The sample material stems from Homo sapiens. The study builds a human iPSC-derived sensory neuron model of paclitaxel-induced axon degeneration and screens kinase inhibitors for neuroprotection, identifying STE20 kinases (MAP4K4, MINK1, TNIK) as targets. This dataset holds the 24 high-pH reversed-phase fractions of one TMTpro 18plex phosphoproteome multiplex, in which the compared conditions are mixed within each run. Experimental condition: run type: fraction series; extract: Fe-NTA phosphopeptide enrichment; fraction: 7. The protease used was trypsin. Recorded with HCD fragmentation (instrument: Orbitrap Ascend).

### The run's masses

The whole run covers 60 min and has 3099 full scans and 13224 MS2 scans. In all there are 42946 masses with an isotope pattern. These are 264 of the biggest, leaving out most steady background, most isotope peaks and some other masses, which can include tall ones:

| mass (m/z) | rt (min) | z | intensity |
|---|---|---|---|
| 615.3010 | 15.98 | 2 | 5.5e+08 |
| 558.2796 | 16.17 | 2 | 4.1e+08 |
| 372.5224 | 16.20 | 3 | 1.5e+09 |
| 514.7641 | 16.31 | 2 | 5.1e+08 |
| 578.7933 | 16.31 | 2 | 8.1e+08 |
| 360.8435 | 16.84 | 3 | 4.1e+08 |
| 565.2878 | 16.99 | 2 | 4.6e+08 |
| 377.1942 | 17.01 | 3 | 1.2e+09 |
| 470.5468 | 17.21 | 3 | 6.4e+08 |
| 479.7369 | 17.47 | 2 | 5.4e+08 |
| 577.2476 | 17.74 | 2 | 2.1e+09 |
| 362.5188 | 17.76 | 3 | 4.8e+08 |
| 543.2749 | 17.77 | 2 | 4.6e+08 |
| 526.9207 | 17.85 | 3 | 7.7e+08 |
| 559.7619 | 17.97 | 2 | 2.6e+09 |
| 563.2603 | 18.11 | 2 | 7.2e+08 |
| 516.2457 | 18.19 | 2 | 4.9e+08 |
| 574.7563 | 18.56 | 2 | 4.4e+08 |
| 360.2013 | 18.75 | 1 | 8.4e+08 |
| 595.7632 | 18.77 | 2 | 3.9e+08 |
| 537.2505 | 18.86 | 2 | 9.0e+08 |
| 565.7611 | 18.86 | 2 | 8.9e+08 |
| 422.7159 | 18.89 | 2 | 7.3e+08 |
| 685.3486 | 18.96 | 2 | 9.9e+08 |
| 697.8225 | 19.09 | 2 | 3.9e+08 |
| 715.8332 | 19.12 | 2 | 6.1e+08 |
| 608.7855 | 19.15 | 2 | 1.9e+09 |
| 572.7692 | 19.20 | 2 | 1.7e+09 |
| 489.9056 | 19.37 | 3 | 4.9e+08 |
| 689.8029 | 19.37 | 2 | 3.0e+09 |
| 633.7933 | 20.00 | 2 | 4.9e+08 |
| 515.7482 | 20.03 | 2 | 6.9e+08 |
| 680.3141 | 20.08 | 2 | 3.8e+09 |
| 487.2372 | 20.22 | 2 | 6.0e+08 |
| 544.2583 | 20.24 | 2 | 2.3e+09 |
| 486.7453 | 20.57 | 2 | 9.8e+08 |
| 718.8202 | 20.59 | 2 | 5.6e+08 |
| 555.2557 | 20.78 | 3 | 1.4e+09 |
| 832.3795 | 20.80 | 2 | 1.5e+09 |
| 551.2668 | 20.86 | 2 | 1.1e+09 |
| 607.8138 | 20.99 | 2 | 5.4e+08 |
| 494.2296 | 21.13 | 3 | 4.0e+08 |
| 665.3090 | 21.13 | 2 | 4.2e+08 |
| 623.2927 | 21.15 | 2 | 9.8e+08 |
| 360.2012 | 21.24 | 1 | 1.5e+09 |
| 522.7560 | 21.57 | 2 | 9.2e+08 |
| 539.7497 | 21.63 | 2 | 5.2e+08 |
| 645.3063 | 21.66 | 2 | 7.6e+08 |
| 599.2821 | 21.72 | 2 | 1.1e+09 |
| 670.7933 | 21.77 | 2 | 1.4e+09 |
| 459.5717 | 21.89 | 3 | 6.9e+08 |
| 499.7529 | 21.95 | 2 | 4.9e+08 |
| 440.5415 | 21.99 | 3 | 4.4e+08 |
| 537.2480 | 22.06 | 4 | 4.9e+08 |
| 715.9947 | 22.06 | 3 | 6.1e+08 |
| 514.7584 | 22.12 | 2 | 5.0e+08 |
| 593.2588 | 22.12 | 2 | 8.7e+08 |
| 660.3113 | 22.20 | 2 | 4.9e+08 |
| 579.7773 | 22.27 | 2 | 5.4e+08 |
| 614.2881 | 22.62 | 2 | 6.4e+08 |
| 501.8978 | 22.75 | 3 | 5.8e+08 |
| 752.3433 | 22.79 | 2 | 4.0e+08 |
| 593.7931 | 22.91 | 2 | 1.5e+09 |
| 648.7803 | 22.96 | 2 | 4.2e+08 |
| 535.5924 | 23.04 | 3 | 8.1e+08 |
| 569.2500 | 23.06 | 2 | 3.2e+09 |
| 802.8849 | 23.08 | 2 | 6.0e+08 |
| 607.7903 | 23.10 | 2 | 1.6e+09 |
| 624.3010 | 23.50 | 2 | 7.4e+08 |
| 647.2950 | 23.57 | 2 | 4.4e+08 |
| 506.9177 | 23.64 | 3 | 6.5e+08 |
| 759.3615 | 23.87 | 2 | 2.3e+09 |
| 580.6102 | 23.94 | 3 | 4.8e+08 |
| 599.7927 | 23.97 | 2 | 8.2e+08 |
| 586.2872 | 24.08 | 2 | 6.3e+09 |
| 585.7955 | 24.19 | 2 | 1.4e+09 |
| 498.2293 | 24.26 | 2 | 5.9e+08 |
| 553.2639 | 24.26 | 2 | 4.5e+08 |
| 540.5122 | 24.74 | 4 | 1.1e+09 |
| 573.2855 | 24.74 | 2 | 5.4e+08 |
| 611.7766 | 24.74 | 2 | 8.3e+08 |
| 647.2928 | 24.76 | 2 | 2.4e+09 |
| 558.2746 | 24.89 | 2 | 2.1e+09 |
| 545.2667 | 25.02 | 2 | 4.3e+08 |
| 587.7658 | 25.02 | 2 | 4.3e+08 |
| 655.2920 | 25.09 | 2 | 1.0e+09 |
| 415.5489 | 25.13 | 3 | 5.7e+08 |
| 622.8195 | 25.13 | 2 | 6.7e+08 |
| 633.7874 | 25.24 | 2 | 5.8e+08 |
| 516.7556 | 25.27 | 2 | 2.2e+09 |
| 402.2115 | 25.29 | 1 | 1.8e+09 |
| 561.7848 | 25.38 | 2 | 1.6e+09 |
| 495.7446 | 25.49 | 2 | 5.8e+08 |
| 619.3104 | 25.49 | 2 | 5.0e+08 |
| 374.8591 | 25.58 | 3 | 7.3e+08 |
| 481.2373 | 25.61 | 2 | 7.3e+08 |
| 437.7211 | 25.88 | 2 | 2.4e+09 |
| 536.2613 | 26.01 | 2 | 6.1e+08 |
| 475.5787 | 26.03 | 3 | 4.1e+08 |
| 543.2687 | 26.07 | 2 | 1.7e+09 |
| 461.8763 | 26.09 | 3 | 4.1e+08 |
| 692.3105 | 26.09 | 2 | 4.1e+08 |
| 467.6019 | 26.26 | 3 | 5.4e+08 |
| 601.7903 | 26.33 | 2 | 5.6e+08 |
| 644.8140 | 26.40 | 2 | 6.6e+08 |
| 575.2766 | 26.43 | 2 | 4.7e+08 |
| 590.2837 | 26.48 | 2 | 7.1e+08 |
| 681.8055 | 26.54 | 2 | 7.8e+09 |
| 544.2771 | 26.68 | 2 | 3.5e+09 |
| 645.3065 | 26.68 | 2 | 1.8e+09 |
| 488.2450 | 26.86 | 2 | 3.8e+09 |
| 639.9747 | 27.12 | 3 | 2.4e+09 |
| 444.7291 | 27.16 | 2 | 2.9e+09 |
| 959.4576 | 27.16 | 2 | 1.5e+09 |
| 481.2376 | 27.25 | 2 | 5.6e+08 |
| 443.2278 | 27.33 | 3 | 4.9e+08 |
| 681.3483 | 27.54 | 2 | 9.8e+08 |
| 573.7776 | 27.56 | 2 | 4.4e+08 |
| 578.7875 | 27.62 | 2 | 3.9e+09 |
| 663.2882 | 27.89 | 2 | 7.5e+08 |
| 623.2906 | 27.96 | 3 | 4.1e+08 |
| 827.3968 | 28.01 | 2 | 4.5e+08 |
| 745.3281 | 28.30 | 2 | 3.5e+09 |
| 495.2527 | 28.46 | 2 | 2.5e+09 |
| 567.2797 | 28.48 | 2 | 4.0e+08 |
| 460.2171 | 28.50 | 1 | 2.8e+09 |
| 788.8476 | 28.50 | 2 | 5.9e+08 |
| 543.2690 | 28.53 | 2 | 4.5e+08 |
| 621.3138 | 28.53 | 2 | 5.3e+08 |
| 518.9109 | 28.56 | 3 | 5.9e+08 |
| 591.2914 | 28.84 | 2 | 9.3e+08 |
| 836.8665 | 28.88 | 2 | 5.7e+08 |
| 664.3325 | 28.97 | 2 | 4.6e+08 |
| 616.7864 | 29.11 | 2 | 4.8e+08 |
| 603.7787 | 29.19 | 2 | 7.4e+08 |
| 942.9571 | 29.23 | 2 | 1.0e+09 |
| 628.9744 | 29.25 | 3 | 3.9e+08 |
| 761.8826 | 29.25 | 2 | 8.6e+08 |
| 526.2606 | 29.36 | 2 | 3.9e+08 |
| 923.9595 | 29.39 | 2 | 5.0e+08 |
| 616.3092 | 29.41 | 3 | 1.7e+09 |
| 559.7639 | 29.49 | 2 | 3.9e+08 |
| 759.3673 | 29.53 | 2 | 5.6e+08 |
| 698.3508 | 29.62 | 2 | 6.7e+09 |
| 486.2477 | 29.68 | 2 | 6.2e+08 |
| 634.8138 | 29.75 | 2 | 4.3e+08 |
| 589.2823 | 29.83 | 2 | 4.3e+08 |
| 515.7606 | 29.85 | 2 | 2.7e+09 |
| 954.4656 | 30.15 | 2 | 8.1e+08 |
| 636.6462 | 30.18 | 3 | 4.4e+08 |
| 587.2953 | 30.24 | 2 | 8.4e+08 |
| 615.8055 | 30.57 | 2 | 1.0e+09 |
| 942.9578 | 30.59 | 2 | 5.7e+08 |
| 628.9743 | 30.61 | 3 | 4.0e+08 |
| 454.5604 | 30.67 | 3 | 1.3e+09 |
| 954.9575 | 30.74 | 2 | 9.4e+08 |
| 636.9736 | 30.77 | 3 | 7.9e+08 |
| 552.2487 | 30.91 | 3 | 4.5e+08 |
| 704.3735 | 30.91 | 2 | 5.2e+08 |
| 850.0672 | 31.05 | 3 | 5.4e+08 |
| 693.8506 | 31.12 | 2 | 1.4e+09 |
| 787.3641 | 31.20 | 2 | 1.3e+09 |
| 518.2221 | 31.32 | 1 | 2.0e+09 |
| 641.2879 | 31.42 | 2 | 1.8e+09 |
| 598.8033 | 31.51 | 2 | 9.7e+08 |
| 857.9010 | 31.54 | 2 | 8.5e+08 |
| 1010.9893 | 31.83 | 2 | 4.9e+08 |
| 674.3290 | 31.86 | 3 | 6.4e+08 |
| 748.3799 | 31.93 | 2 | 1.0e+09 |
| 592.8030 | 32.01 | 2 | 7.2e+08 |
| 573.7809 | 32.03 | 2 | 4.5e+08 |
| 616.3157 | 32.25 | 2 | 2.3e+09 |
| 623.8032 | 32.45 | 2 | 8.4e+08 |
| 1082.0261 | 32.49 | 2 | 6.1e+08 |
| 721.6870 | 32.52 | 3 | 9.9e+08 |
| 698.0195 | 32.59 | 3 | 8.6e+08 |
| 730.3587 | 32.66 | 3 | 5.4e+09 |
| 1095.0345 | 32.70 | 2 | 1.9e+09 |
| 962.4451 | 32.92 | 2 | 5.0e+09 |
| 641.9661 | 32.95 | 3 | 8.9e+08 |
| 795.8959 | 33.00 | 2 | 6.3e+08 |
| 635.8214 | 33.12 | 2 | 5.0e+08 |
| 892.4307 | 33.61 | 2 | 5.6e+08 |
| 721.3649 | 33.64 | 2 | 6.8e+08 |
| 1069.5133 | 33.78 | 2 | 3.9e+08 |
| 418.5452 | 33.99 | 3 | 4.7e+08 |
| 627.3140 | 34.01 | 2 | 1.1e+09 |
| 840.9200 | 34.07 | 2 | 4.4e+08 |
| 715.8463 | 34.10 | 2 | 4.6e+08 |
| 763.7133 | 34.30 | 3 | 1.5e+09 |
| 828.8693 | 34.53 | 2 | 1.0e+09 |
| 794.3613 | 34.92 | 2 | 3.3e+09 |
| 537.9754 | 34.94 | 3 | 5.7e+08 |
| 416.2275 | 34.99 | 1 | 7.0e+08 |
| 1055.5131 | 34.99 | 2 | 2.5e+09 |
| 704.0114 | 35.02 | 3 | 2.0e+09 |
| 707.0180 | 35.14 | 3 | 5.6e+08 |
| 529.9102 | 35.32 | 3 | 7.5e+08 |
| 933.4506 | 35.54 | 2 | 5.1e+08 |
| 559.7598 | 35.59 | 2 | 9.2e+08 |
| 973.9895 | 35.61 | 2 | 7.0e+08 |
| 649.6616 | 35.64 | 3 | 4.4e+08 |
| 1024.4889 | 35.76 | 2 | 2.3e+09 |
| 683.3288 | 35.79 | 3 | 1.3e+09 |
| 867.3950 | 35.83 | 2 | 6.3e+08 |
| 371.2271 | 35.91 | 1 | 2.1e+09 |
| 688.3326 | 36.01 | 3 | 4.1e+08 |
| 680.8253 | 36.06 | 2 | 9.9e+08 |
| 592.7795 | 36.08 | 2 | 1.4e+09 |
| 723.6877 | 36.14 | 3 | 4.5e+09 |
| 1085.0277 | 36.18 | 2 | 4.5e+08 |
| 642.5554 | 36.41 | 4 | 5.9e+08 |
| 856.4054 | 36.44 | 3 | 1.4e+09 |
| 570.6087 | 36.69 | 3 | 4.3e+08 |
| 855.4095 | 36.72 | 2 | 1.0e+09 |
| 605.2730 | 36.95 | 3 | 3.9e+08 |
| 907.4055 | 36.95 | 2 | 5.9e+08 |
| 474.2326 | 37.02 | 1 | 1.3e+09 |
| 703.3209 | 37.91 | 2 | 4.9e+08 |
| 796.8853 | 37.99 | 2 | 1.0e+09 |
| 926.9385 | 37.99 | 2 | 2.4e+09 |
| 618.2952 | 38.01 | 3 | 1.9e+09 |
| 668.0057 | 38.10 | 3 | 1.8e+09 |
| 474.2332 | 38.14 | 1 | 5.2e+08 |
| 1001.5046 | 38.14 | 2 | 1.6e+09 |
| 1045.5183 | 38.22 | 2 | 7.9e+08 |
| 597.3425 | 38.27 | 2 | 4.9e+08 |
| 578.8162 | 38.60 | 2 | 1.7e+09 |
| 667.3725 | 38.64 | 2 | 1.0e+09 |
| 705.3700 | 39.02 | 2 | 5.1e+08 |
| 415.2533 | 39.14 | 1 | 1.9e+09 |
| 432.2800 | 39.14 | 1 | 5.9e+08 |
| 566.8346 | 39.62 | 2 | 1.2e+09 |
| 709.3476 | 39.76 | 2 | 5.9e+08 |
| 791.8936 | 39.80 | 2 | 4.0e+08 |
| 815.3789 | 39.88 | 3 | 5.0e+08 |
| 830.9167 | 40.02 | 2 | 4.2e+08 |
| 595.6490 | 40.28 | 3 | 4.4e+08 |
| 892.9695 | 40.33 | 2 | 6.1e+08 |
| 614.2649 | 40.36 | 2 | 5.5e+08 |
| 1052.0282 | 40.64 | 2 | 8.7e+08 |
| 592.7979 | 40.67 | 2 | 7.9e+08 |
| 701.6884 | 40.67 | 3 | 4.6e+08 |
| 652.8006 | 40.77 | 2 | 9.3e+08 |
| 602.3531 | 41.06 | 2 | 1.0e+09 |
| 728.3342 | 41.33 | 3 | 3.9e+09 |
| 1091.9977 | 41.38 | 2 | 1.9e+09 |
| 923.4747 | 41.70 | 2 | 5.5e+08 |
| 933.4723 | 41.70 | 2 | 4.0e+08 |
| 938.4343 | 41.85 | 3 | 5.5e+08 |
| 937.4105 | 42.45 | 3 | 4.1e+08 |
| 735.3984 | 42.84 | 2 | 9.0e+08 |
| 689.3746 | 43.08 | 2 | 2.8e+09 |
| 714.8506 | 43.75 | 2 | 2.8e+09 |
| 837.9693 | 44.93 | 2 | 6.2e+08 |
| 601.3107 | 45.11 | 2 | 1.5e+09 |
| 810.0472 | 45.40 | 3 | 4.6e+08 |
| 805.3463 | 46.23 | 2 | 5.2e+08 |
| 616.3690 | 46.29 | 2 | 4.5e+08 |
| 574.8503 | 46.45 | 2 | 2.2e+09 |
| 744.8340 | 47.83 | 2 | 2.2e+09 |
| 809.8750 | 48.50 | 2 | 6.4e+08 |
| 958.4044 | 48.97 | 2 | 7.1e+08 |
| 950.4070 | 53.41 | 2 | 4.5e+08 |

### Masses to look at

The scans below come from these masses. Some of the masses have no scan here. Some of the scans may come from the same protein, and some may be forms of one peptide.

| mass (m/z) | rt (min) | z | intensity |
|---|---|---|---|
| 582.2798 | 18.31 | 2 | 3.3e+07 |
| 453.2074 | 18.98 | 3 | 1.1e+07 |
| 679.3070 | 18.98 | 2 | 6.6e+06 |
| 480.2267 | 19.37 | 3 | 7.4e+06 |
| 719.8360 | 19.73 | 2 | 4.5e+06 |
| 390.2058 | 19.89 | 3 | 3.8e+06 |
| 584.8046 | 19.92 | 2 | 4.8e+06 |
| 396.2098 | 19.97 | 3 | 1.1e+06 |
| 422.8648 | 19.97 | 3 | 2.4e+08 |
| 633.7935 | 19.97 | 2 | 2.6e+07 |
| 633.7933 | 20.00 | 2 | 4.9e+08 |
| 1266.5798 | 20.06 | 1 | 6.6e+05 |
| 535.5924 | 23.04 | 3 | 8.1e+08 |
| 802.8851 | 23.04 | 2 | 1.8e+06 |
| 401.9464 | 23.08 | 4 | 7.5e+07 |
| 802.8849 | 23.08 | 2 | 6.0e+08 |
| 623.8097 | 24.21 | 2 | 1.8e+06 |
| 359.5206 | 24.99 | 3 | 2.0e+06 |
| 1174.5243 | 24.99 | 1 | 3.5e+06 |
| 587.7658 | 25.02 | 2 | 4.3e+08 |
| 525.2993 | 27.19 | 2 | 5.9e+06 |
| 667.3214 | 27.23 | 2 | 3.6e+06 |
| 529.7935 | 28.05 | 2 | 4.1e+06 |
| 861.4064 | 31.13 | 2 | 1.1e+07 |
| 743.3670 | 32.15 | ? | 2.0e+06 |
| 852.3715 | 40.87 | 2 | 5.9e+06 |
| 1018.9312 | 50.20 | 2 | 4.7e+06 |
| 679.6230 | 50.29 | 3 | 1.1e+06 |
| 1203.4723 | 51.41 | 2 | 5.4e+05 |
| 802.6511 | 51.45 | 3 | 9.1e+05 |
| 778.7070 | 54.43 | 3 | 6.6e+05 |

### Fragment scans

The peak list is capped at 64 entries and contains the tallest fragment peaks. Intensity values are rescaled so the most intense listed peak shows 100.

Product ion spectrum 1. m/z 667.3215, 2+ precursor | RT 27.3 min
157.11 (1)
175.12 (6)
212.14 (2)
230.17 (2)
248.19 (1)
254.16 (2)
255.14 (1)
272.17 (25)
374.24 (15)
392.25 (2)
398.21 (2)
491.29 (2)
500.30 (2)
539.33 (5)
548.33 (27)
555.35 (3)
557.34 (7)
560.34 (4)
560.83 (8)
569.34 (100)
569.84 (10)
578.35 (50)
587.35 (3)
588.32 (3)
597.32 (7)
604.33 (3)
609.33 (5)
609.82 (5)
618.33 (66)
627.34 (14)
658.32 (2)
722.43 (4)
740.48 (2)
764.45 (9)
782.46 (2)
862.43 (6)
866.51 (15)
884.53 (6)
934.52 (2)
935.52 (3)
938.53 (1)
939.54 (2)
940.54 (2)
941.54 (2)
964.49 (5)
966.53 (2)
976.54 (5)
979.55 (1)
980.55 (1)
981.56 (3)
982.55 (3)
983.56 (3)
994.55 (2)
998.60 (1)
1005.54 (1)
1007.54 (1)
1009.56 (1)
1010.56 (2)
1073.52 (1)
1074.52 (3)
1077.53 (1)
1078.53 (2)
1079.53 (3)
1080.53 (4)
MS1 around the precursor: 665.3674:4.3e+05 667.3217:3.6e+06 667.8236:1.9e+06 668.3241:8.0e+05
Fragment annotation:
precursor-H3PO4^2 618.33
y2 272.17
y7-H3PO4 764.45
y1 175.12
y7 862.43
b6-H3PO4 964.49
b4-H3PO4 740.48
y2-H2O 254.16
y4-H3PO4 398.21
precursor-H2O^2 658.32
y2-NH3 255.14
y1-H2O 157.11
Putative peptide: (tmtpro)-S(ph)PIRGS(ph)PR
Conf.: 99%
Lower-ranked matches: none close

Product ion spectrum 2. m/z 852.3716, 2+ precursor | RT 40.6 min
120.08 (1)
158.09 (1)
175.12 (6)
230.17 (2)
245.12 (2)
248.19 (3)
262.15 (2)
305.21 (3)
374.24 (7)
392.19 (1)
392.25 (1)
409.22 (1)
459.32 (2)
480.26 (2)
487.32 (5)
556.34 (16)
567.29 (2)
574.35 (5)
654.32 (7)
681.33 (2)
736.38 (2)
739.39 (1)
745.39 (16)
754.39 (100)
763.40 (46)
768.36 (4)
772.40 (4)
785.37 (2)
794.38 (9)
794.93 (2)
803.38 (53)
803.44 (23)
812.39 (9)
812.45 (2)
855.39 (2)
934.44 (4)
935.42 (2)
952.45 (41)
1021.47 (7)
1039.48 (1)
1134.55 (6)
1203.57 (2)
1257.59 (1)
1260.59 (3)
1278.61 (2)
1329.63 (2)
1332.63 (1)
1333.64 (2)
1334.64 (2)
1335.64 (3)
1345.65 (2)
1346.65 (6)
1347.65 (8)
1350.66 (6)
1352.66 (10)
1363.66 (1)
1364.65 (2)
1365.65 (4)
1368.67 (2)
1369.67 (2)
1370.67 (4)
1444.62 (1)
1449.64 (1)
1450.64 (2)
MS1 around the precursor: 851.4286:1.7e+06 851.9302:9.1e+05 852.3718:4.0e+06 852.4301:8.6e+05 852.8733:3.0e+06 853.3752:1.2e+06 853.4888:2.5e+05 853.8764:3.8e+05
Fragment annotation:
precursor-H3PO4^2 803.38
y9 952.45
b3-H3PO4 654.32
y10-H3PO4 1021.47
y1 175.12
y11-H3PO4 1134.55
b2-H3PO4 487.32
y7 768.36
y9-H2O 934.44
whole tag 305.21
y5 567.29
y6 681.33
y2 262.15
y4 480.26
y2-NH3 245.12
y9-NH3 935.42
y8 855.39
y3 409.22
imm F 120.08
y3-NH3 392.19
b7-H3PO4 1039.48
y1-NH3 158.09
Putative peptide: (tmtpro)-S(ph)LS(ph)PSSNSAFSR
Conf.: 99%
Lower-ranked matches: none close

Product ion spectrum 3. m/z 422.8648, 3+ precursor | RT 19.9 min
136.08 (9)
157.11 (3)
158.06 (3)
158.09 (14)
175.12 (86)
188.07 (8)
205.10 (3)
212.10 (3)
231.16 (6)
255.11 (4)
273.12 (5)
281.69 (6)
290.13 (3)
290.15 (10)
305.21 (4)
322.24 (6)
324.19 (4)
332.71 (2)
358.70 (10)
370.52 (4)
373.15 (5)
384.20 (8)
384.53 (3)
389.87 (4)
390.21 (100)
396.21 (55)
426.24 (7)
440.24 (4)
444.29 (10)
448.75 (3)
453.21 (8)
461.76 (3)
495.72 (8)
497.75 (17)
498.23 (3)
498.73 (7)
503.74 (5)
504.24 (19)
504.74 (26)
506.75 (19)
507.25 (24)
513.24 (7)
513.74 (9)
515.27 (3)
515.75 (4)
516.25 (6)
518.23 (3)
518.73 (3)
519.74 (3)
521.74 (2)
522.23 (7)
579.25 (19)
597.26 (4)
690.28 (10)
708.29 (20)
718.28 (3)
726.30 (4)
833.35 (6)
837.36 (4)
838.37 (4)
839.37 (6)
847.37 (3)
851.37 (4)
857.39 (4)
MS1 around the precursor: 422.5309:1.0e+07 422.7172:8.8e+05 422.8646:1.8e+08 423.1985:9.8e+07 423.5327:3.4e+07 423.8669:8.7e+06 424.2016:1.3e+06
Fragment annotation:
precursor-H3PO4^3 390.21
y1 175.12
y6-H3PO4 708.29
y5-H3PO4 579.25
b6-H3PO4^2 497.75
y1-NH3 158.09
y2 290.15
b4-H3PO4^2 358.70
imm Y 136.08
y3 453.21
y4-H3PO4 522.23
b1^2 231.16
y2-NH3 273.12
b5-H3PO4^2 440.24
whole tag 305.21
b3^2 324.19
y1-H2O 157.11
y5-H3PO4^2 290.13
Putative peptide: (tmtpro)-REGS(ph)YDR
Conf.: 90%
Lower-ranked matches: none close

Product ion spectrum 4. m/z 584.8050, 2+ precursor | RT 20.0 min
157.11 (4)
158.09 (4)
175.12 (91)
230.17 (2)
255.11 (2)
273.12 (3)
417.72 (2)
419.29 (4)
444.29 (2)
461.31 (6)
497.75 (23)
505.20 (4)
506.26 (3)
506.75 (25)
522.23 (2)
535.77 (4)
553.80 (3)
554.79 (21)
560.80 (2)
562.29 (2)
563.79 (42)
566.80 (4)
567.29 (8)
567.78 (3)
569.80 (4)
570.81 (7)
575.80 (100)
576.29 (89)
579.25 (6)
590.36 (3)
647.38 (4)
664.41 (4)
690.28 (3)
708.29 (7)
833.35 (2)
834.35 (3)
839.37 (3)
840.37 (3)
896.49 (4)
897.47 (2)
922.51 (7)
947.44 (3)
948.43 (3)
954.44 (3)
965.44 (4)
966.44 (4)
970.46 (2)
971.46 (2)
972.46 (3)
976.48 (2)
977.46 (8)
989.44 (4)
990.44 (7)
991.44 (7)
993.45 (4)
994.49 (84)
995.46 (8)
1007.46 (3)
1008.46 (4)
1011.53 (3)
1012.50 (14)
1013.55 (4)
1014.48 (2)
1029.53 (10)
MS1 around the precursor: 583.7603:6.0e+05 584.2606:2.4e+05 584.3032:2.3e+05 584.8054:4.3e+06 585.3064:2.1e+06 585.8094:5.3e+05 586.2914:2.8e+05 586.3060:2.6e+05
Fragment annotation: none made
Putative peptide: unidentified

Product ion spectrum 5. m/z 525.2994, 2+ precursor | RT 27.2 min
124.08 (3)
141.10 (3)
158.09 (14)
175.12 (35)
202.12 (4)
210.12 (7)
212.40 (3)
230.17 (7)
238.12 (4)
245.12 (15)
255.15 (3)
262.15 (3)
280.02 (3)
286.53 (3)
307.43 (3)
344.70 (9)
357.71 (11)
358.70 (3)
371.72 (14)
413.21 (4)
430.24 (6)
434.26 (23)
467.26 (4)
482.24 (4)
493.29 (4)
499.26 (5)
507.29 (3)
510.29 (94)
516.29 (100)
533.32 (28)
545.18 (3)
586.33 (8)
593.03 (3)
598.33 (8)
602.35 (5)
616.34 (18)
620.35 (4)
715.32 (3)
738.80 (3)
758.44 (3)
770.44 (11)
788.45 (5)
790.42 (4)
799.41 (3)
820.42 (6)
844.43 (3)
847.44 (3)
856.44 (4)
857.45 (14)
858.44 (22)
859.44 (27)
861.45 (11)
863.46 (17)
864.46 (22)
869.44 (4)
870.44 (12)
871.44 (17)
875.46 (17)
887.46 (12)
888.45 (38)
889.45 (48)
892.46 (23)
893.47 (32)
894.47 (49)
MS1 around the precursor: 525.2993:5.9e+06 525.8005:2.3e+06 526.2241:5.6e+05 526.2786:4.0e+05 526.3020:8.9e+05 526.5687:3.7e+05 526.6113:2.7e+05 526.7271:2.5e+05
Fragment annotation:
precursor-H2O^2 516.29
y1 175.12
b2 533.32
b1 434.26
y6 616.34
y2-NH3 245.12
y1-NH3 158.09
b5-H2O 770.44
y6-H2O 598.33
y4 430.24
b5 788.45
y5-H2O 499.26
b3-H2O 602.35
y4-NH3 413.21
y2 262.15
Putative peptide: (tmtpro)-EVSS(-h2o)VSR
Conf.: 90%
Lower-ranked matches: none close

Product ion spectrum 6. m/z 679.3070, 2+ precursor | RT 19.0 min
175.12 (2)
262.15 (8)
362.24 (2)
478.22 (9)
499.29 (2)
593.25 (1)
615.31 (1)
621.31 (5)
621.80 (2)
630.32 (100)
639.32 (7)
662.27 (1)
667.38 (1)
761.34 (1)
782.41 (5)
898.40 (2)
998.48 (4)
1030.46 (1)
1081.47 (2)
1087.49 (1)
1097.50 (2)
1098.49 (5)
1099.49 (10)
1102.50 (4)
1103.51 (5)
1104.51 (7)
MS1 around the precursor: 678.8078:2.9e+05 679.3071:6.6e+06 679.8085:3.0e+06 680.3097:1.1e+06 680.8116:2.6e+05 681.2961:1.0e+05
Fragment annotation:
precursor-H3PO4^2 630.32
y4 478.22
y2 262.15
b5-H3PO4 782.41
b7-H3PO4 998.48
y1 175.12
b1 362.24
b2 499.29
y8-H3PO4 898.40
y5 593.25
y7-H3PO4 761.34
b4-H3PO4 667.38
y6-H3PO4 662.27
Putative peptide: (tmtpro)-GHVS(ph)DSESR
Conf.: 99%
Lower-ranked matches: none close

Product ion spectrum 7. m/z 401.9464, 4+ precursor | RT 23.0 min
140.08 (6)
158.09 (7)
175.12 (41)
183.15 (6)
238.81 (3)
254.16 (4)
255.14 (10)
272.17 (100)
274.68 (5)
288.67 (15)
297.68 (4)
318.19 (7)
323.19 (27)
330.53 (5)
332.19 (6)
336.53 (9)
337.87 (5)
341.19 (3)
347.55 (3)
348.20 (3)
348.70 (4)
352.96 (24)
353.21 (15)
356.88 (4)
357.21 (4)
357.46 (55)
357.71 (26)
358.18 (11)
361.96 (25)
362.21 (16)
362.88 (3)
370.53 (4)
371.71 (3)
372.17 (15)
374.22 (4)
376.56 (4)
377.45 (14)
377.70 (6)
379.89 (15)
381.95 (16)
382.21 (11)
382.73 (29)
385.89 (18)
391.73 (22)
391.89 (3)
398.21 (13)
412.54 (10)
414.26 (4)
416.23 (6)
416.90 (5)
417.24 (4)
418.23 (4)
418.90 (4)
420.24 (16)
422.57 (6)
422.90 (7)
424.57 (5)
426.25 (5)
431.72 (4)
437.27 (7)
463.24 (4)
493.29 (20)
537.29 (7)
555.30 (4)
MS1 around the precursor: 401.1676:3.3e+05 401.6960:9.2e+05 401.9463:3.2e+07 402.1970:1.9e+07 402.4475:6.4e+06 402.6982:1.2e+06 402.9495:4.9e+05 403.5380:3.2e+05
Fragment annotation:
y2 272.17
y1 175.12
y7-H3PO4^2 382.73
b3-H3PO4^2 323.19
b1 420.24
b2^2 288.67
b3^2 372.17
precursor-H3PO4^4 377.45
y4-H3PO4 398.21
y2-NH3 255.14
y1-NH3 158.09
precursor-H3PO4^4 13C 377.70
y2-H2O 254.16
y7^2 431.72
b6^3 370.53
b4-H3PO4^2 371.71
y3-H3PO4 341.19
Putative peptide: (tmtpro)-DRS(ph)PIRGS(ph)PR
Conf.: 99%
Lower-ranked matches: none close

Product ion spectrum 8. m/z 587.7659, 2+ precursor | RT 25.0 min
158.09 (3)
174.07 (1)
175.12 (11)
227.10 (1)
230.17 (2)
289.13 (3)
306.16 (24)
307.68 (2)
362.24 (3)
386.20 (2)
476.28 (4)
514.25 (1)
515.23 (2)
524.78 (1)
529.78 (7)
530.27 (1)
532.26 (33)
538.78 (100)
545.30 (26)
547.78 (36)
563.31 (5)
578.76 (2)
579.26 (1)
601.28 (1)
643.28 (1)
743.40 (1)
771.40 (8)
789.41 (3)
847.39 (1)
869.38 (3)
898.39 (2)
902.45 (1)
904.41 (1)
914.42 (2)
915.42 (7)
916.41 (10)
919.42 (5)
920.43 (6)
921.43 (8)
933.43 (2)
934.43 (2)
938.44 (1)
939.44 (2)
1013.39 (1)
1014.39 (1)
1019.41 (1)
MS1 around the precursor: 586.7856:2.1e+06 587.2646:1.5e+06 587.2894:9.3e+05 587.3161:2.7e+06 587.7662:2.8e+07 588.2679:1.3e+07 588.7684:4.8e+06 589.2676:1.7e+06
Fragment annotation:
precursor-H3PO4^2 538.78
y4 532.26
b3-H3PO4 545.30
y2 306.16
y1 175.12
b5-H3PO4 771.40
b2 476.28
y2-NH3 289.13
b1 362.24
b5 869.38
y1-NH3 158.09
y4-NH3 515.23
precursor-H2O^2 578.76
internal-PE 227.10
b6-H3PO4 902.45
y4-H2O 514.25
y5-H3PO4 601.28
precursor-NH3^2 579.26
b3 643.28
Putative peptide: (tmtpro)-GNS(ph)PEMR
Conf.: 99%
Lower-ranked matches: none close

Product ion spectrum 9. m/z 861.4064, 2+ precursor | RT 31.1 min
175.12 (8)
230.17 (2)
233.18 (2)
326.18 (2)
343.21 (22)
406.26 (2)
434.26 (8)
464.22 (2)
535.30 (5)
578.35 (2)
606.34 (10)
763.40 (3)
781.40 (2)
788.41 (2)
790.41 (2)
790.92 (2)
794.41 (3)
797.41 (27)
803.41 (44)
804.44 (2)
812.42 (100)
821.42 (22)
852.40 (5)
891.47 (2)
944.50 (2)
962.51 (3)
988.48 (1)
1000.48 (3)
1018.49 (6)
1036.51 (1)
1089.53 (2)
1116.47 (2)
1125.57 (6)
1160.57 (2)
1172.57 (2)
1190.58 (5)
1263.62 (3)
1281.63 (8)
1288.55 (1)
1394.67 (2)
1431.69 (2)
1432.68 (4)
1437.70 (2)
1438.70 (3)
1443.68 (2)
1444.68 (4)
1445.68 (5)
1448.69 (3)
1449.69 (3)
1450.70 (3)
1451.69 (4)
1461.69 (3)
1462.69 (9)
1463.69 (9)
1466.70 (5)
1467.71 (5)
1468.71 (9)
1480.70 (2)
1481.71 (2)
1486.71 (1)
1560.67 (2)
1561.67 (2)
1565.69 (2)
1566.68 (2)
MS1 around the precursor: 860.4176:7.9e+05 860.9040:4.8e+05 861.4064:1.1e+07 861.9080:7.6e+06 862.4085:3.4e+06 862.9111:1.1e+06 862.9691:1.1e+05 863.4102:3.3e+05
Fragment annotation:
precursor-H3PO4^2 812.42
y3 343.21
b3 606.34
b10-H3PO4 1281.63
y1 175.12
b1 434.26
y10-H3PO4 1018.49
b8 1125.57
y12-H3PO4 1190.58
b2 535.30
precursor-H2O^2 852.40
b7 962.51
y10 1116.47
a3 578.35
b6 891.47
a1 406.26
b7-H2O 944.50
y11-H3PO4 1089.53
y3-NH3 326.18
b5 804.44
y12 1288.55
Putative peptide: (tmtpro)-ETAPTSAYSS(ph)PAR
Conf.: 90%
Lower-ranked matches: (tmtpro)-ETAPTSAYS(ph)SPAR, probability 10%
The peaks do not settle the modification site.

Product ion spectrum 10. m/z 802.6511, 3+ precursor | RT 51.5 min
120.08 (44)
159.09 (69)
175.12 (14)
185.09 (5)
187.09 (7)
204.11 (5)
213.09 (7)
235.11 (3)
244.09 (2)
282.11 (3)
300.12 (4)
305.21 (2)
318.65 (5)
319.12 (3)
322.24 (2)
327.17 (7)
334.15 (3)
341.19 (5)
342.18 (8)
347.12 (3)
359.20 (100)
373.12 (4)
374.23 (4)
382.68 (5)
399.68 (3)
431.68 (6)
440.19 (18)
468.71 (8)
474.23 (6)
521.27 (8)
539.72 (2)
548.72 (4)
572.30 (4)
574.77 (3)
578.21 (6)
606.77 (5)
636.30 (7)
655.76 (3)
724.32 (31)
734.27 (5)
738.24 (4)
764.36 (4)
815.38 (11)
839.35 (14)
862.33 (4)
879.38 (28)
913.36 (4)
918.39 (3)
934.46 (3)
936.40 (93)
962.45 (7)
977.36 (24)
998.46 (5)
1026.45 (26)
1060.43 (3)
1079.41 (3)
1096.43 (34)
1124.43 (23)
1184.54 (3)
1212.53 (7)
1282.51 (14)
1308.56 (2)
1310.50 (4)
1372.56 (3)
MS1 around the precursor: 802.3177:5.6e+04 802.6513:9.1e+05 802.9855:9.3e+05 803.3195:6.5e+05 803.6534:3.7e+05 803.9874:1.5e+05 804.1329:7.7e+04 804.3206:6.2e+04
Fragment annotation:
y3 359.20
y8 936.40
imm W 159.09
imm F 120.08
y9 1096.43
y6 724.32
b5-H3PO4 879.38
b6-H3PO4 1026.45
b5 977.36
b6 1124.43
y1 175.12
y7 839.35
y10 1282.51
y8^2 468.71
y3-NH3 342.18
b2-H3PO4 521.27
b3-H3PO4 636.30
b7-H3PO4 1212.53
internal-PD 213.09
y4 474.23
internal-PDSYD 578.21
b3 734.27
internal-PS 185.09
y3-H2O 341.19
b4-H3PO4 764.36
b7 1310.50
internal-PDS 300.12
b5-CH4SO 913.36
y9^2 548.72
b4 862.33
internal-C(cam)PD 373.12
b8-H3PO4 1372.56
y8-H2O 918.39
internal-FW 334.15
internal-PDS-H2O 282.11
internal-WC(cam) 347.12
y9-NH3 1079.41
internal-WC(cam)-CO 319.12
b6-CH4SO 1060.43
whole tag 305.21
internal-DQ 244.09
y9-H2O^2 539.72
Putative peptide: (tmtpro)-S(ph)M(ox)DQDFWC(cam)PDSYDPSR
Conf.: 99%
Lower-ranked matches: none close

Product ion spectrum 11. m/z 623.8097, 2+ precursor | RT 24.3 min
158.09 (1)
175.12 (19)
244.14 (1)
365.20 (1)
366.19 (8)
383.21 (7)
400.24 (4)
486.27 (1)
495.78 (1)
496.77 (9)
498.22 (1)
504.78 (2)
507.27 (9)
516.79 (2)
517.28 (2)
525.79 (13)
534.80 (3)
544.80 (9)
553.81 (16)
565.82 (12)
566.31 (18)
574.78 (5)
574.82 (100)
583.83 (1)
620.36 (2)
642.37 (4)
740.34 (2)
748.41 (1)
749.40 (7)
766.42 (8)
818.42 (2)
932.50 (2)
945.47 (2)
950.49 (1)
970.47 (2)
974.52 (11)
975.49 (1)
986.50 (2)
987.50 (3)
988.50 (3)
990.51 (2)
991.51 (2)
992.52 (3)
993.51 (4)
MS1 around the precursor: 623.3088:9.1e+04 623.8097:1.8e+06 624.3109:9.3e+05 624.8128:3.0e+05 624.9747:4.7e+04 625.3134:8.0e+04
Fragment annotation:
precursor-H3PO4^2 574.82
y1 175.12
b6-H3PO4 974.52
b2 507.27
b4 749.40
y5-H3PO4 642.37
y3-H3PO4 400.24
y5 740.34
b3 620.36
b5-H3PO4 818.42
y3 498.22
y1-NH3 158.09
Putative peptide: (tmtpro)-SDLES(ph)RR
Conf.: 99%
Lower-ranked matches: none close

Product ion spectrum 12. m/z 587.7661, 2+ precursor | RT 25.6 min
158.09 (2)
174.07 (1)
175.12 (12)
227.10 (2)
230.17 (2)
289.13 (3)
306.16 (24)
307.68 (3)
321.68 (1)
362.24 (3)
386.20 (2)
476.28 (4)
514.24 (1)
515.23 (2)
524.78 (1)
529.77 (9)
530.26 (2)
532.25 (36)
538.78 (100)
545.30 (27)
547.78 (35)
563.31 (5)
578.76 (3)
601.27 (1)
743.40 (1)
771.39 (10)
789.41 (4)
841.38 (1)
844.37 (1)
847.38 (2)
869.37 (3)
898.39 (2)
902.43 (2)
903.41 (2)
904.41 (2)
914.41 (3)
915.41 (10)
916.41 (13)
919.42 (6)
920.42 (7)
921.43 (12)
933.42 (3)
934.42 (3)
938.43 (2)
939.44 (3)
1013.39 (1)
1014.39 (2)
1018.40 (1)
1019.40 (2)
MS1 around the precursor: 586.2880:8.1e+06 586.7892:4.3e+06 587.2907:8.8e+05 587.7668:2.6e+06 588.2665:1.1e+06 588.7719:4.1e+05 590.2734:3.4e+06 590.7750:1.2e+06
Same precursor as scan 8. Shared peaks include that scan's b1, b2, b5, y1, y2 and y4.
Fragment annotation:
precursor-H3PO4^2 538.78
y4 532.25
b3-H3PO4 545.30
y2 306.16
y1 175.12
b5-H3PO4 771.39
b2 476.28
b5 869.37
y2-NH3 289.13
b1 362.24
precursor-H2O^2 578.76
y1-NH3 158.09
y4-NH3 515.23
internal-PE 227.10
b6-H3PO4 902.43
y4-H2O 514.24
y5-H3PO4 601.27
a5 841.38
Putative peptide: (tmtpro)-GNS(ph)PEMR
Conf.: 99%
Lower-ranked matches: none close

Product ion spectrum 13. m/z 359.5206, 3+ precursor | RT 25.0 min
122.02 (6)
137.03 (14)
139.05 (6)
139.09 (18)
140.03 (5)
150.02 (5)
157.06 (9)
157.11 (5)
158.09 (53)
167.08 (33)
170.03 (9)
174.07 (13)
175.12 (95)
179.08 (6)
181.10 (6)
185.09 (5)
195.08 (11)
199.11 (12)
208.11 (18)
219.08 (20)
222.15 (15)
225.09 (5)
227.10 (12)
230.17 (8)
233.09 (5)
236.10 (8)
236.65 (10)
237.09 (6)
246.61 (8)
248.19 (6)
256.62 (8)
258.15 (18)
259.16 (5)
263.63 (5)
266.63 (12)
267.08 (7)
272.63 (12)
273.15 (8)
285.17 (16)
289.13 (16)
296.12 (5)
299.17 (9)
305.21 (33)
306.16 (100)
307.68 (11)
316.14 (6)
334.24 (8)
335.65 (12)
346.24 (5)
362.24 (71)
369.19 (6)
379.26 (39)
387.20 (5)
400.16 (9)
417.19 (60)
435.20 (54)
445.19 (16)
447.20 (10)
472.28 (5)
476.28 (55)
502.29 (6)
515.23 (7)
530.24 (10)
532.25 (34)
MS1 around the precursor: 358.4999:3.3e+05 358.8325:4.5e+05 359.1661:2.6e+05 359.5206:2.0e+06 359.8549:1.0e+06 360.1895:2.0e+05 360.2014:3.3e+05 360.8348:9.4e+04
Against scan 8, the neutral mass is about 97.98 Da lighter. The peaks in common include that scan's b1, b2, y1, y2 and y4.
Fragment annotation:
y2 306.16
y1 175.12
b1 362.24
y3-H2O 417.19
b2 476.28
y3 435.20
y1-NH3 158.09
y4 532.25
whole tag 305.21
internal-S(-h2o)P 167.08
internal-S(-h2o)P-CO 139.09
y2-NH3 289.13
internal-PE-CO 199.11
y4^2 266.63
internal-PE 227.10
a1 334.24
y4-NH3 515.23
internal-S(-h2o)PE 296.12
y1-H2O 157.11
Putative peptide: (tmtpro)-GNS(-h2o)PEMR
Conf.: 90%
Lower-ranked matches: none close

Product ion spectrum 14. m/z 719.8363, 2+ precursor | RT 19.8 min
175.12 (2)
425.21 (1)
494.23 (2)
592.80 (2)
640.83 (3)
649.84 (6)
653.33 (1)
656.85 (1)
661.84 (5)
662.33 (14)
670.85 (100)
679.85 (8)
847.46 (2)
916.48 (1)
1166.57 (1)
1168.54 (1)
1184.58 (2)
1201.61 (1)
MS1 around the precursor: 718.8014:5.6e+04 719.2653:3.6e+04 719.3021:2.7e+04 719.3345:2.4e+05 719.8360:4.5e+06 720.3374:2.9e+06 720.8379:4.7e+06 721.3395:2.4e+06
Fragment annotation:
precursor-H3PO4^2 670.85
y1 175.12
b4 847.46
y4-H3PO4 494.23
b5-H3PO4 916.48
y3 425.21
b7-H3PO4 1166.57
Putative peptide: (tmtpro)-QREES(ph)YSR
Conf.: 90%
Lower-ranked matches: none close

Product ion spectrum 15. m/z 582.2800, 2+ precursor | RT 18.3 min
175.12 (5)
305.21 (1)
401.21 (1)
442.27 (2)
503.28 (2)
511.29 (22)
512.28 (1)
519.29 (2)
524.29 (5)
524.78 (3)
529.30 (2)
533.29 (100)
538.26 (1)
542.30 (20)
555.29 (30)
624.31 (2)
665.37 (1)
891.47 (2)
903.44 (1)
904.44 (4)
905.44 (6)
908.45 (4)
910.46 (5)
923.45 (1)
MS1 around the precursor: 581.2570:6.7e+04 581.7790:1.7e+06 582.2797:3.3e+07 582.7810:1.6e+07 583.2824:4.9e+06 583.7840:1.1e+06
Fragment annotation:
precursor-H3PO4^2 533.29
y5 555.29
b2-H3PO4 511.29
y1 175.12
b6-H3PO4 891.47
b1 442.27
y6-H3PO4 624.31
b4-H3PO4 665.37
y5-NH3 538.26
y3 401.21
whole tag 305.21
Putative peptide: (tmtpro)-HS(ph)PGPER
Conf.: 99%
Lower-ranked matches: none close

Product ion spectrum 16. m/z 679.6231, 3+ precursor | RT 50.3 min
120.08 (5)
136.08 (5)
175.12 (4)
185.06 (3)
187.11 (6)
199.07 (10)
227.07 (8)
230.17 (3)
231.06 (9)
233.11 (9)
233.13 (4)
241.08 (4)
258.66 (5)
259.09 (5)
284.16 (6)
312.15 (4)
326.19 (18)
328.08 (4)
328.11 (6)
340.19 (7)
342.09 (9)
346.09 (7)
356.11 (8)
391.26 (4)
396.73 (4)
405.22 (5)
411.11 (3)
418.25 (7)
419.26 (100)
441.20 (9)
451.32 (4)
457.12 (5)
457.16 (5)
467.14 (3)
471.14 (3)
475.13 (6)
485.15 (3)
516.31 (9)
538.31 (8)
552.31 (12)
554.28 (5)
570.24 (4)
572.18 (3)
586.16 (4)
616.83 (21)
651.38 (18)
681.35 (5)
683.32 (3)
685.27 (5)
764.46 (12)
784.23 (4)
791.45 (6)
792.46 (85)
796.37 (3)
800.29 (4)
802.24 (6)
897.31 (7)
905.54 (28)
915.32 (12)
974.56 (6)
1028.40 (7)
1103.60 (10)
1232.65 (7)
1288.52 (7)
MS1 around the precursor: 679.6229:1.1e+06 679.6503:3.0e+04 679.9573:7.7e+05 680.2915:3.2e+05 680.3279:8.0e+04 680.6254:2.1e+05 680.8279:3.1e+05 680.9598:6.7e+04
Fragment annotation:
b1 419.26
b4 792.46
b5 905.54
a3 651.38
a4 764.46
b7-H3PO4 1103.60
internal-DD 231.06
b2 516.31
y2 233.11
internal-DDD 346.09
b8-H3PO4 1232.65
b6-H3PO4 974.56
internal-EDDD 475.13
imm Y 136.08
internal-EE 259.09
internal-EE-H2O 241.08
a1 391.26
Putative peptide: (tmtpro)-NPYLLS(ph)EEEDDDVD
Conf.: 99%
Lower-ranked matches: none close

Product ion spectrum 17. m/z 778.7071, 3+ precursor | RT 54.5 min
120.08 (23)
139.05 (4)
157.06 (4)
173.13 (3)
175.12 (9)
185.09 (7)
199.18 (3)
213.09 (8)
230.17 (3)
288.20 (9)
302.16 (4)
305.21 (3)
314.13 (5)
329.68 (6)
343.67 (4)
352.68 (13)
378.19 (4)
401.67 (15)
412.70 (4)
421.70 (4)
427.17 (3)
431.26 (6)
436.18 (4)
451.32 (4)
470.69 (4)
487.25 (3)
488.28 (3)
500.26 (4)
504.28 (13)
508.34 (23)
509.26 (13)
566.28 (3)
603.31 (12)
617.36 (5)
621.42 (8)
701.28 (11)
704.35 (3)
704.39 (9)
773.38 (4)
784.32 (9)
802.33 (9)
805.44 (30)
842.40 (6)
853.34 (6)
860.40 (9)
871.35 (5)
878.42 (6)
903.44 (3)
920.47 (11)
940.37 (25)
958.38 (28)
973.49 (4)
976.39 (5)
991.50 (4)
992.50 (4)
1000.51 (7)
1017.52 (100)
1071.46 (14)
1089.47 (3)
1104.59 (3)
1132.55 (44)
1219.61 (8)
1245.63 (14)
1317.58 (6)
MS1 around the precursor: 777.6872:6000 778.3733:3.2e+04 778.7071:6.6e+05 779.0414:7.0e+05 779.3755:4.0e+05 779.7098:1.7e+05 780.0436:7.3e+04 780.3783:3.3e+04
Fragment annotation:
y9 1017.52
y10 1132.55
y7 805.44
b7-H2O 958.38
y11 1245.63
b8-H2O 1071.46
y9^2 509.26
y4 504.28
b4-H3PO4 603.31
b4 701.28
y8 920.47
y6 704.39
b5 802.33
y1 175.12
b5-H2O 784.32
y2 288.20
internal-DP 213.09
b10-H3PO4 1219.61
internal-DP-CO 185.09
b7-H3PO4 878.42
b2-H3PO4 431.26
b10 1317.58
y5 617.36
b7 976.39
b6-H2O 871.35
internal-PDT 314.13
b8-H3PO4 13C 992.50
y9-H2O^2 500.26
b8-H3PO4 991.50
b5-H3PO4 704.35
y4-NH3 487.25
b8 1089.47
y17^2 903.44
b3-H3PO4 488.28
whole tag 305.21
b9-H3PO4 1104.59
Putative peptide: (tmtpro)-GS(ph)GDTSSLIDPDTSLSELR
Conf.: 99%
Lower-ranked matches: none close

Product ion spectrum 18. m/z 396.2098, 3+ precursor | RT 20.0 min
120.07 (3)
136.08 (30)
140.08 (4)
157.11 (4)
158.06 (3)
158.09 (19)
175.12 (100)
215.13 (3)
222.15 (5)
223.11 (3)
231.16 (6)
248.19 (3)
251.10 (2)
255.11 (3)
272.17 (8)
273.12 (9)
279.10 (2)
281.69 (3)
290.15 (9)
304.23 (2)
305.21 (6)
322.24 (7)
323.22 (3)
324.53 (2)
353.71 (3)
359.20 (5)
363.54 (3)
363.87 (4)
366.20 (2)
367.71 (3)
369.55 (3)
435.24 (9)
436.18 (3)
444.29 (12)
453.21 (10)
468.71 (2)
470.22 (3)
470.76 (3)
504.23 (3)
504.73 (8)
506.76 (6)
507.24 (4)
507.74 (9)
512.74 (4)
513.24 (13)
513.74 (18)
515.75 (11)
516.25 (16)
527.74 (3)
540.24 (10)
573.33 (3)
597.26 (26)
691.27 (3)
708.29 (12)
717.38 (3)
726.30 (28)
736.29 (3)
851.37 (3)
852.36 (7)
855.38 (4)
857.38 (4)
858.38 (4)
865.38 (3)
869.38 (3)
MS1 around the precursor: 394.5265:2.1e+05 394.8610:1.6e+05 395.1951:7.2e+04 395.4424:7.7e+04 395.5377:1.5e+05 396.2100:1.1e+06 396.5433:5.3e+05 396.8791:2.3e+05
Against scan 3, the neutral mass is about 79.97 Da lighter. Shared peaks include that scan's b1^2, y1, y2 and y3.
Fragment annotation:
y1 175.12
imm Y 136.08
y6 726.30
y5 597.26
y1-NH3 158.09
y6-H2O 708.29
y4 540.24
y3 453.21
y2-NH3 273.12
y2 290.15
b6^2 506.76
whole tag 305.21
b1^2 231.16
y1-H2O 157.11
internal-SY-CO 223.11
b2-NH3 573.33
b4^2 367.71
b4-NH3 717.38
y3-NH3 436.18
internal-SY 251.10
internal-YD 279.10
Putative peptide: (tmtpro)-REGSYDR
Conf.: 99%
Lower-ranked matches: none close

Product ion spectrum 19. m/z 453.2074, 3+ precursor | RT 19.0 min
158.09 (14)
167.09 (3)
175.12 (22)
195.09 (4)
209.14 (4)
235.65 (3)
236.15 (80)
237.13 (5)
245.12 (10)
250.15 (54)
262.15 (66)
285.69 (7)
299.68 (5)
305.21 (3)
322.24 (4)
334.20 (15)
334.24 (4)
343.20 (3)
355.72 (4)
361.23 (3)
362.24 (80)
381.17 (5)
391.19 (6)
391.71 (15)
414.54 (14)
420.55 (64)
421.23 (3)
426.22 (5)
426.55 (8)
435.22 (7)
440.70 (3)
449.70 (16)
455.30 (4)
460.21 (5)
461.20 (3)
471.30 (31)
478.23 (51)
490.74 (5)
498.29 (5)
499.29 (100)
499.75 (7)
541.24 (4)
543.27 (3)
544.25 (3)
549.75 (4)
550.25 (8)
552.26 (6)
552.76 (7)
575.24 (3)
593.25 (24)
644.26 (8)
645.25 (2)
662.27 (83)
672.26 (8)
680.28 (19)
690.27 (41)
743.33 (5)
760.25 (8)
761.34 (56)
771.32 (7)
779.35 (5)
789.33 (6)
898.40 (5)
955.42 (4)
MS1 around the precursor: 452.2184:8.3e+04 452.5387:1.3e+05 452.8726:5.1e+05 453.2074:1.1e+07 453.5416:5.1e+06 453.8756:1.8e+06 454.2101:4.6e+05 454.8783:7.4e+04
Same neutral mass as scan 6, at another charge and at about the same time. The peaks in common include scan 6's b1, b2, y1, y2, y4 and y5.
Fragment annotation:
b2 499.29
y6-H3PO4 662.27
b1 362.24
y2 262.15
precursor-H3PO4^3 420.55
y7-H3PO4 761.34
b2^2 250.15
y4 478.23
a2 471.30
y5 593.25
y1 175.12
y8-H3PO4^2 449.70
b5-H3PO4^2 391.71
b4-H3PO4^2 334.20
y1-NH3 158.09
y2-NH3 245.12
y6 760.25
b7-H3PO4^2 499.75
b6-H3PO4^2 435.22
y3 391.19
y4-H2O 460.21
y8-H3PO4 898.40
internal-HV 237.13
y7-H3PO4^2 381.17
b3^2 299.68
a1 334.24
internal-HV-CO 209.14
whole tag 305.21
b5^2 440.70
b8-H3PO4^2 543.27
y4-NH3 461.20
y5-H2O 575.24
Putative peptide: (tmtpro)-GHVS(ph)DSESR
Conf.: 99%
Lower-ranked matches: none close

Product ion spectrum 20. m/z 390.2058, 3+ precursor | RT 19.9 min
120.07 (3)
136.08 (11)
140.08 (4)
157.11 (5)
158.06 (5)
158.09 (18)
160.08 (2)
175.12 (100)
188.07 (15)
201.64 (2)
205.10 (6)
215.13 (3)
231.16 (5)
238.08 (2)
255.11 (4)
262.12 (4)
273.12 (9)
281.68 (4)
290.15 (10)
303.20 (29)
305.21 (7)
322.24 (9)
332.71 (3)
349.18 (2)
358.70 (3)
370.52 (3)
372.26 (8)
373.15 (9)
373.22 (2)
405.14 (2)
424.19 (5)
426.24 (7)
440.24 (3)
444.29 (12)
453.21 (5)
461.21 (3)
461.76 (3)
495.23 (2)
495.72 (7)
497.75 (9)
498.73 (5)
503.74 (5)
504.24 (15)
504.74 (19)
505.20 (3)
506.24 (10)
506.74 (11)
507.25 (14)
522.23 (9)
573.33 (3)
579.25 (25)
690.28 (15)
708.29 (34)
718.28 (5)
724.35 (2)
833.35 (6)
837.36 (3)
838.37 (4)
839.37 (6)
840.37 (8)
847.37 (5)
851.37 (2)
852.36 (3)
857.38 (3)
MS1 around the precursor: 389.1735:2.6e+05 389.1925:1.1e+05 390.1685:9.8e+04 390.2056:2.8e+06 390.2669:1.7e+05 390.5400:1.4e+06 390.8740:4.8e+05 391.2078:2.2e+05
Relative to scan 18, this peptide measures about 18.01 Da lighter. Recurring here: that scan's b1^2, y1, y2 and y3. Shifted by that mass, divided by the ion's charge: scan 18's b4^2 to 358.70, b6^2 to 497.75, y4 to 522.23, y5 to 579.25, y6 to 708.29.
Fragment annotation:
y1 175.12
y6 708.29
y5 579.25
y1-NH3 158.09
y6-H2O 690.28
imm Y 136.08
y2 290.15
y4 522.23
y2-NH3 273.12
b6^2 497.75
whole tag 305.21
b1^2 231.16
y1-H2O 157.11
y3 453.21
b5^2 440.24
b2-NH3 573.33
y4-NH3 505.20
b4^2 358.70
internal-GS(-h2o)YD 405.14
Putative peptide: (tmtpro)-REGS(-h2o)YDR
Conf.: 90%
Lower-ranked matches: none close

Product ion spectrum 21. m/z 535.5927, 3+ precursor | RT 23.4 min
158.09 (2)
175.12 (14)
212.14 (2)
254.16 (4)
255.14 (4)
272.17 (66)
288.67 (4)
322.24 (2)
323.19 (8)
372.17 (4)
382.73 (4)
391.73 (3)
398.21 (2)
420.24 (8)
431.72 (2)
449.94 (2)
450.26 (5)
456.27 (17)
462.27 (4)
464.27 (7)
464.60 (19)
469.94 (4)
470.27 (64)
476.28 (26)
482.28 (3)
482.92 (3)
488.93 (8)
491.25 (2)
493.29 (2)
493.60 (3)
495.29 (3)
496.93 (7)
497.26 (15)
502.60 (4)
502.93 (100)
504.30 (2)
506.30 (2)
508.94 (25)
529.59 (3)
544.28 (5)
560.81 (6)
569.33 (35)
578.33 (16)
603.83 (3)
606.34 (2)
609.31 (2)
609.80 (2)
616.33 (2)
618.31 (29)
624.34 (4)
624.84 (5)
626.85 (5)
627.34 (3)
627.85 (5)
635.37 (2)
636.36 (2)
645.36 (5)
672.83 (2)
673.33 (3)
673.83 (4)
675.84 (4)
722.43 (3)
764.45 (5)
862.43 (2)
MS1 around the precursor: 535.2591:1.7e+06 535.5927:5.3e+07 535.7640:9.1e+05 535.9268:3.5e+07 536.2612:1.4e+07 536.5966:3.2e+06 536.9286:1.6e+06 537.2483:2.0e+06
The same neutral mass as scan 7, in a different charge state and at about the same time. The peaks in common include that scan's b1, b2^2, b3^2, y1, y2 and y7^2.
Fragment annotation:
precursor-H3PO4^3 502.93
y2 272.17
b8-H3PO4^2 618.31
y1 175.12
b3-H3PO4^2 323.19
b1 420.24
y7-H3PO4 764.45
y9-H3PO4^2 544.28
b3-H3PO4 645.36
y2-H2O 254.16
y7-H3PO4^2 382.73
b3^2 372.17
y2-NH3 255.14
b2^2 288.67
precursor-H2O^3 529.59
y7^2 431.72
y4-H3PO4 398.21
b6-H3PO4^2 506.30
y1-NH3 158.09
y7 862.43
Putative peptide: (tmtpro)-DRS(ph)PIRGS(ph)PR
Conf.: 99%
Lower-ranked matches: none close

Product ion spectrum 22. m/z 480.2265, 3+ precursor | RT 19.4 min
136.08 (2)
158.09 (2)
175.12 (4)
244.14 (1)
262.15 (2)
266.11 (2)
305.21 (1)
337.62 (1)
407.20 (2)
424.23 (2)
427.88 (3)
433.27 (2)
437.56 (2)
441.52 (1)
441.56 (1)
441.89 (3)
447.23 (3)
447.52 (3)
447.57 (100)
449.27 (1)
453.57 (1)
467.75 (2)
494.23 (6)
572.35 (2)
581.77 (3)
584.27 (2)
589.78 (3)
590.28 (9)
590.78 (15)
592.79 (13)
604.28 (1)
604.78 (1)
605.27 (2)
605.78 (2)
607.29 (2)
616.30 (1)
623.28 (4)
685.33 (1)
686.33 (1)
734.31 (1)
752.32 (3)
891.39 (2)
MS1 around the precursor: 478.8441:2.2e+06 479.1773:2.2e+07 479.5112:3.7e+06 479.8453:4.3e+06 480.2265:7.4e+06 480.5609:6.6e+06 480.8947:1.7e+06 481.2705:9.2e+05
Fragment annotation:
precursor-H3PO4^3 447.57
y4-H3PO4 494.23
y5-H3PO4 623.28
y1 175.12
y6-H3PO4 752.32
b1 433.27
imm Y 136.08
y3-H3PO4 407.20
y1-NH3 158.09
b4^2 424.23
b5^2 467.75
b2-NH3 572.35
whole tag 305.21
y2-H3PO4 244.14
Putative peptide: (tmtpro)-QREESYS(ph)R
Conf.: 85%
Lower-ranked matches: (tmtpro)-QREES(ph)YSR, probability 10%
The peaks do not settle the modification site.

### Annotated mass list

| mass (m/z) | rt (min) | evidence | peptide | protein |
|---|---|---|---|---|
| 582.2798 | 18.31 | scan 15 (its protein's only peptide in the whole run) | (tmtpro)-HS(ph)PGPER | CLIP2 (rests on one peptide) |
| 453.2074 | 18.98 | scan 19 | (tmtpro)-GHVS(ph)DSESR | JCAD |
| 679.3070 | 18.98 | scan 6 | (tmtpro)-GHVS(ph)DSESR | JCAD |
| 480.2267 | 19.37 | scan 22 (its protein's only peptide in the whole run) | (tmtpro)-QREESYS(ph)R (site uncertain) | SFPQ (rests on one peptide) |
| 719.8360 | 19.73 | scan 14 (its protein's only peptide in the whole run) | (tmtpro)-QREES(ph)YSR | SFPQ (rests on one peptide) |
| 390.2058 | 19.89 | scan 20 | (tmtpro)-REGS(-h2o)YDR | NCOA5 |
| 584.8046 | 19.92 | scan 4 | unlabelled | - |
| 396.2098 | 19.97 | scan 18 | (tmtpro)-REGSYDR | NCOA5 |
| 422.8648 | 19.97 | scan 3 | (tmtpro)-REGS(ph)YDR | NCOA5 |
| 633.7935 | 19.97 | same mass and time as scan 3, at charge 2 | (tmtpro)-REGS(ph)YDR | NCOA5 |
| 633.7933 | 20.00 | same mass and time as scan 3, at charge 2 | (tmtpro)-REGS(ph)YDR | NCOA5 |
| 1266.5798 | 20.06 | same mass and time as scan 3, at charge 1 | (tmtpro)-REGS(ph)YDR | NCOA5 |
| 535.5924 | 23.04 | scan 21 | (tmtpro)-DRS(ph)PIRGS(ph)PR | NCOA5 |
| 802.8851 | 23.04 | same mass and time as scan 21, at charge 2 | (tmtpro)-DRS(ph)PIRGS(ph)PR | NCOA5 |
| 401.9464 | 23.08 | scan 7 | (tmtpro)-DRS(ph)PIRGS(ph)PR | NCOA5 |
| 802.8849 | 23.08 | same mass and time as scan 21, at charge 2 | (tmtpro)-DRS(ph)PIRGS(ph)PR | NCOA5 |
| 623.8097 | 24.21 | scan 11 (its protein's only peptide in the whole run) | (tmtpro)-SDLES(ph)RR | RAB2A (or a close relative) (rests on one peptide) |
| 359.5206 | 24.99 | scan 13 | (tmtpro)-GNS(-h2o)PEMR | JCAD |
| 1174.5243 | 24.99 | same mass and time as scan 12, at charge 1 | (tmtpro)-GNS(ph)PEMR | JCAD |
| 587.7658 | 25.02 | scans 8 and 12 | (tmtpro)-GNS(ph)PEMR | JCAD |
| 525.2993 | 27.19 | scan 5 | (tmtpro)-EVSS(-h2o)VSR | JCAD |
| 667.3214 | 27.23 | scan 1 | (tmtpro)-S(ph)PIRGS(ph)PR | NCOA5 |
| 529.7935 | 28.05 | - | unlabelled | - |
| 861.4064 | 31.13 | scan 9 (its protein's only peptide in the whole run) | (tmtpro)-ETAPTSAYSS(ph)PAR (site uncertain) | HSPA12A (rests on one peptide) |
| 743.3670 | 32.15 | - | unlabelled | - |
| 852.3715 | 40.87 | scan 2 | (tmtpro)-S(ph)LS(ph)PSSNSAFSR | JCAD |
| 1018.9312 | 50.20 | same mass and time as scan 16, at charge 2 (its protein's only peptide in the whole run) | (tmtpro)-NPYLLS(ph)EEEDDDVD | NEMF (rests on one peptide) |
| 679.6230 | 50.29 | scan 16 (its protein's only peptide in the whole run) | (tmtpro)-NPYLLS(ph)EEEDDDVD | NEMF (rests on one peptide) |
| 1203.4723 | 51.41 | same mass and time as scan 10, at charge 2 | (tmtpro)-S(ph)M(ox)DQDFWC(cam)PDSYDPSR | JCAD |
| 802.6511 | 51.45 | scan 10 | (tmtpro)-S(ph)M(ox)DQDFWC(cam)PDSYDPSR | JCAD |
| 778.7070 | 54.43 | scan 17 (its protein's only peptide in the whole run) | (tmtpro)-GS(ph)GDTSSLIDPDTSLSELR | LRRFIP2 (rests on one peptide) |

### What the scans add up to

- Scans 1, 3, 7, 18, 20 and 21: 3 peptides of Nuclear receptor coactivator 5 (NCOA5, Q9HCD5). These scans cover residues 27-36 and 123-129 of its 579 residues.
- Scans 2, 5, 6, 8, 10, 12, 13 and 19: 5 peptides of Junctional cadherin 5-associated protein (JCAD, Q9P266). These scans cover residues 64-72, 755-766, 883-889, 1264-1270 and 1340-1355 of its 1359 residues.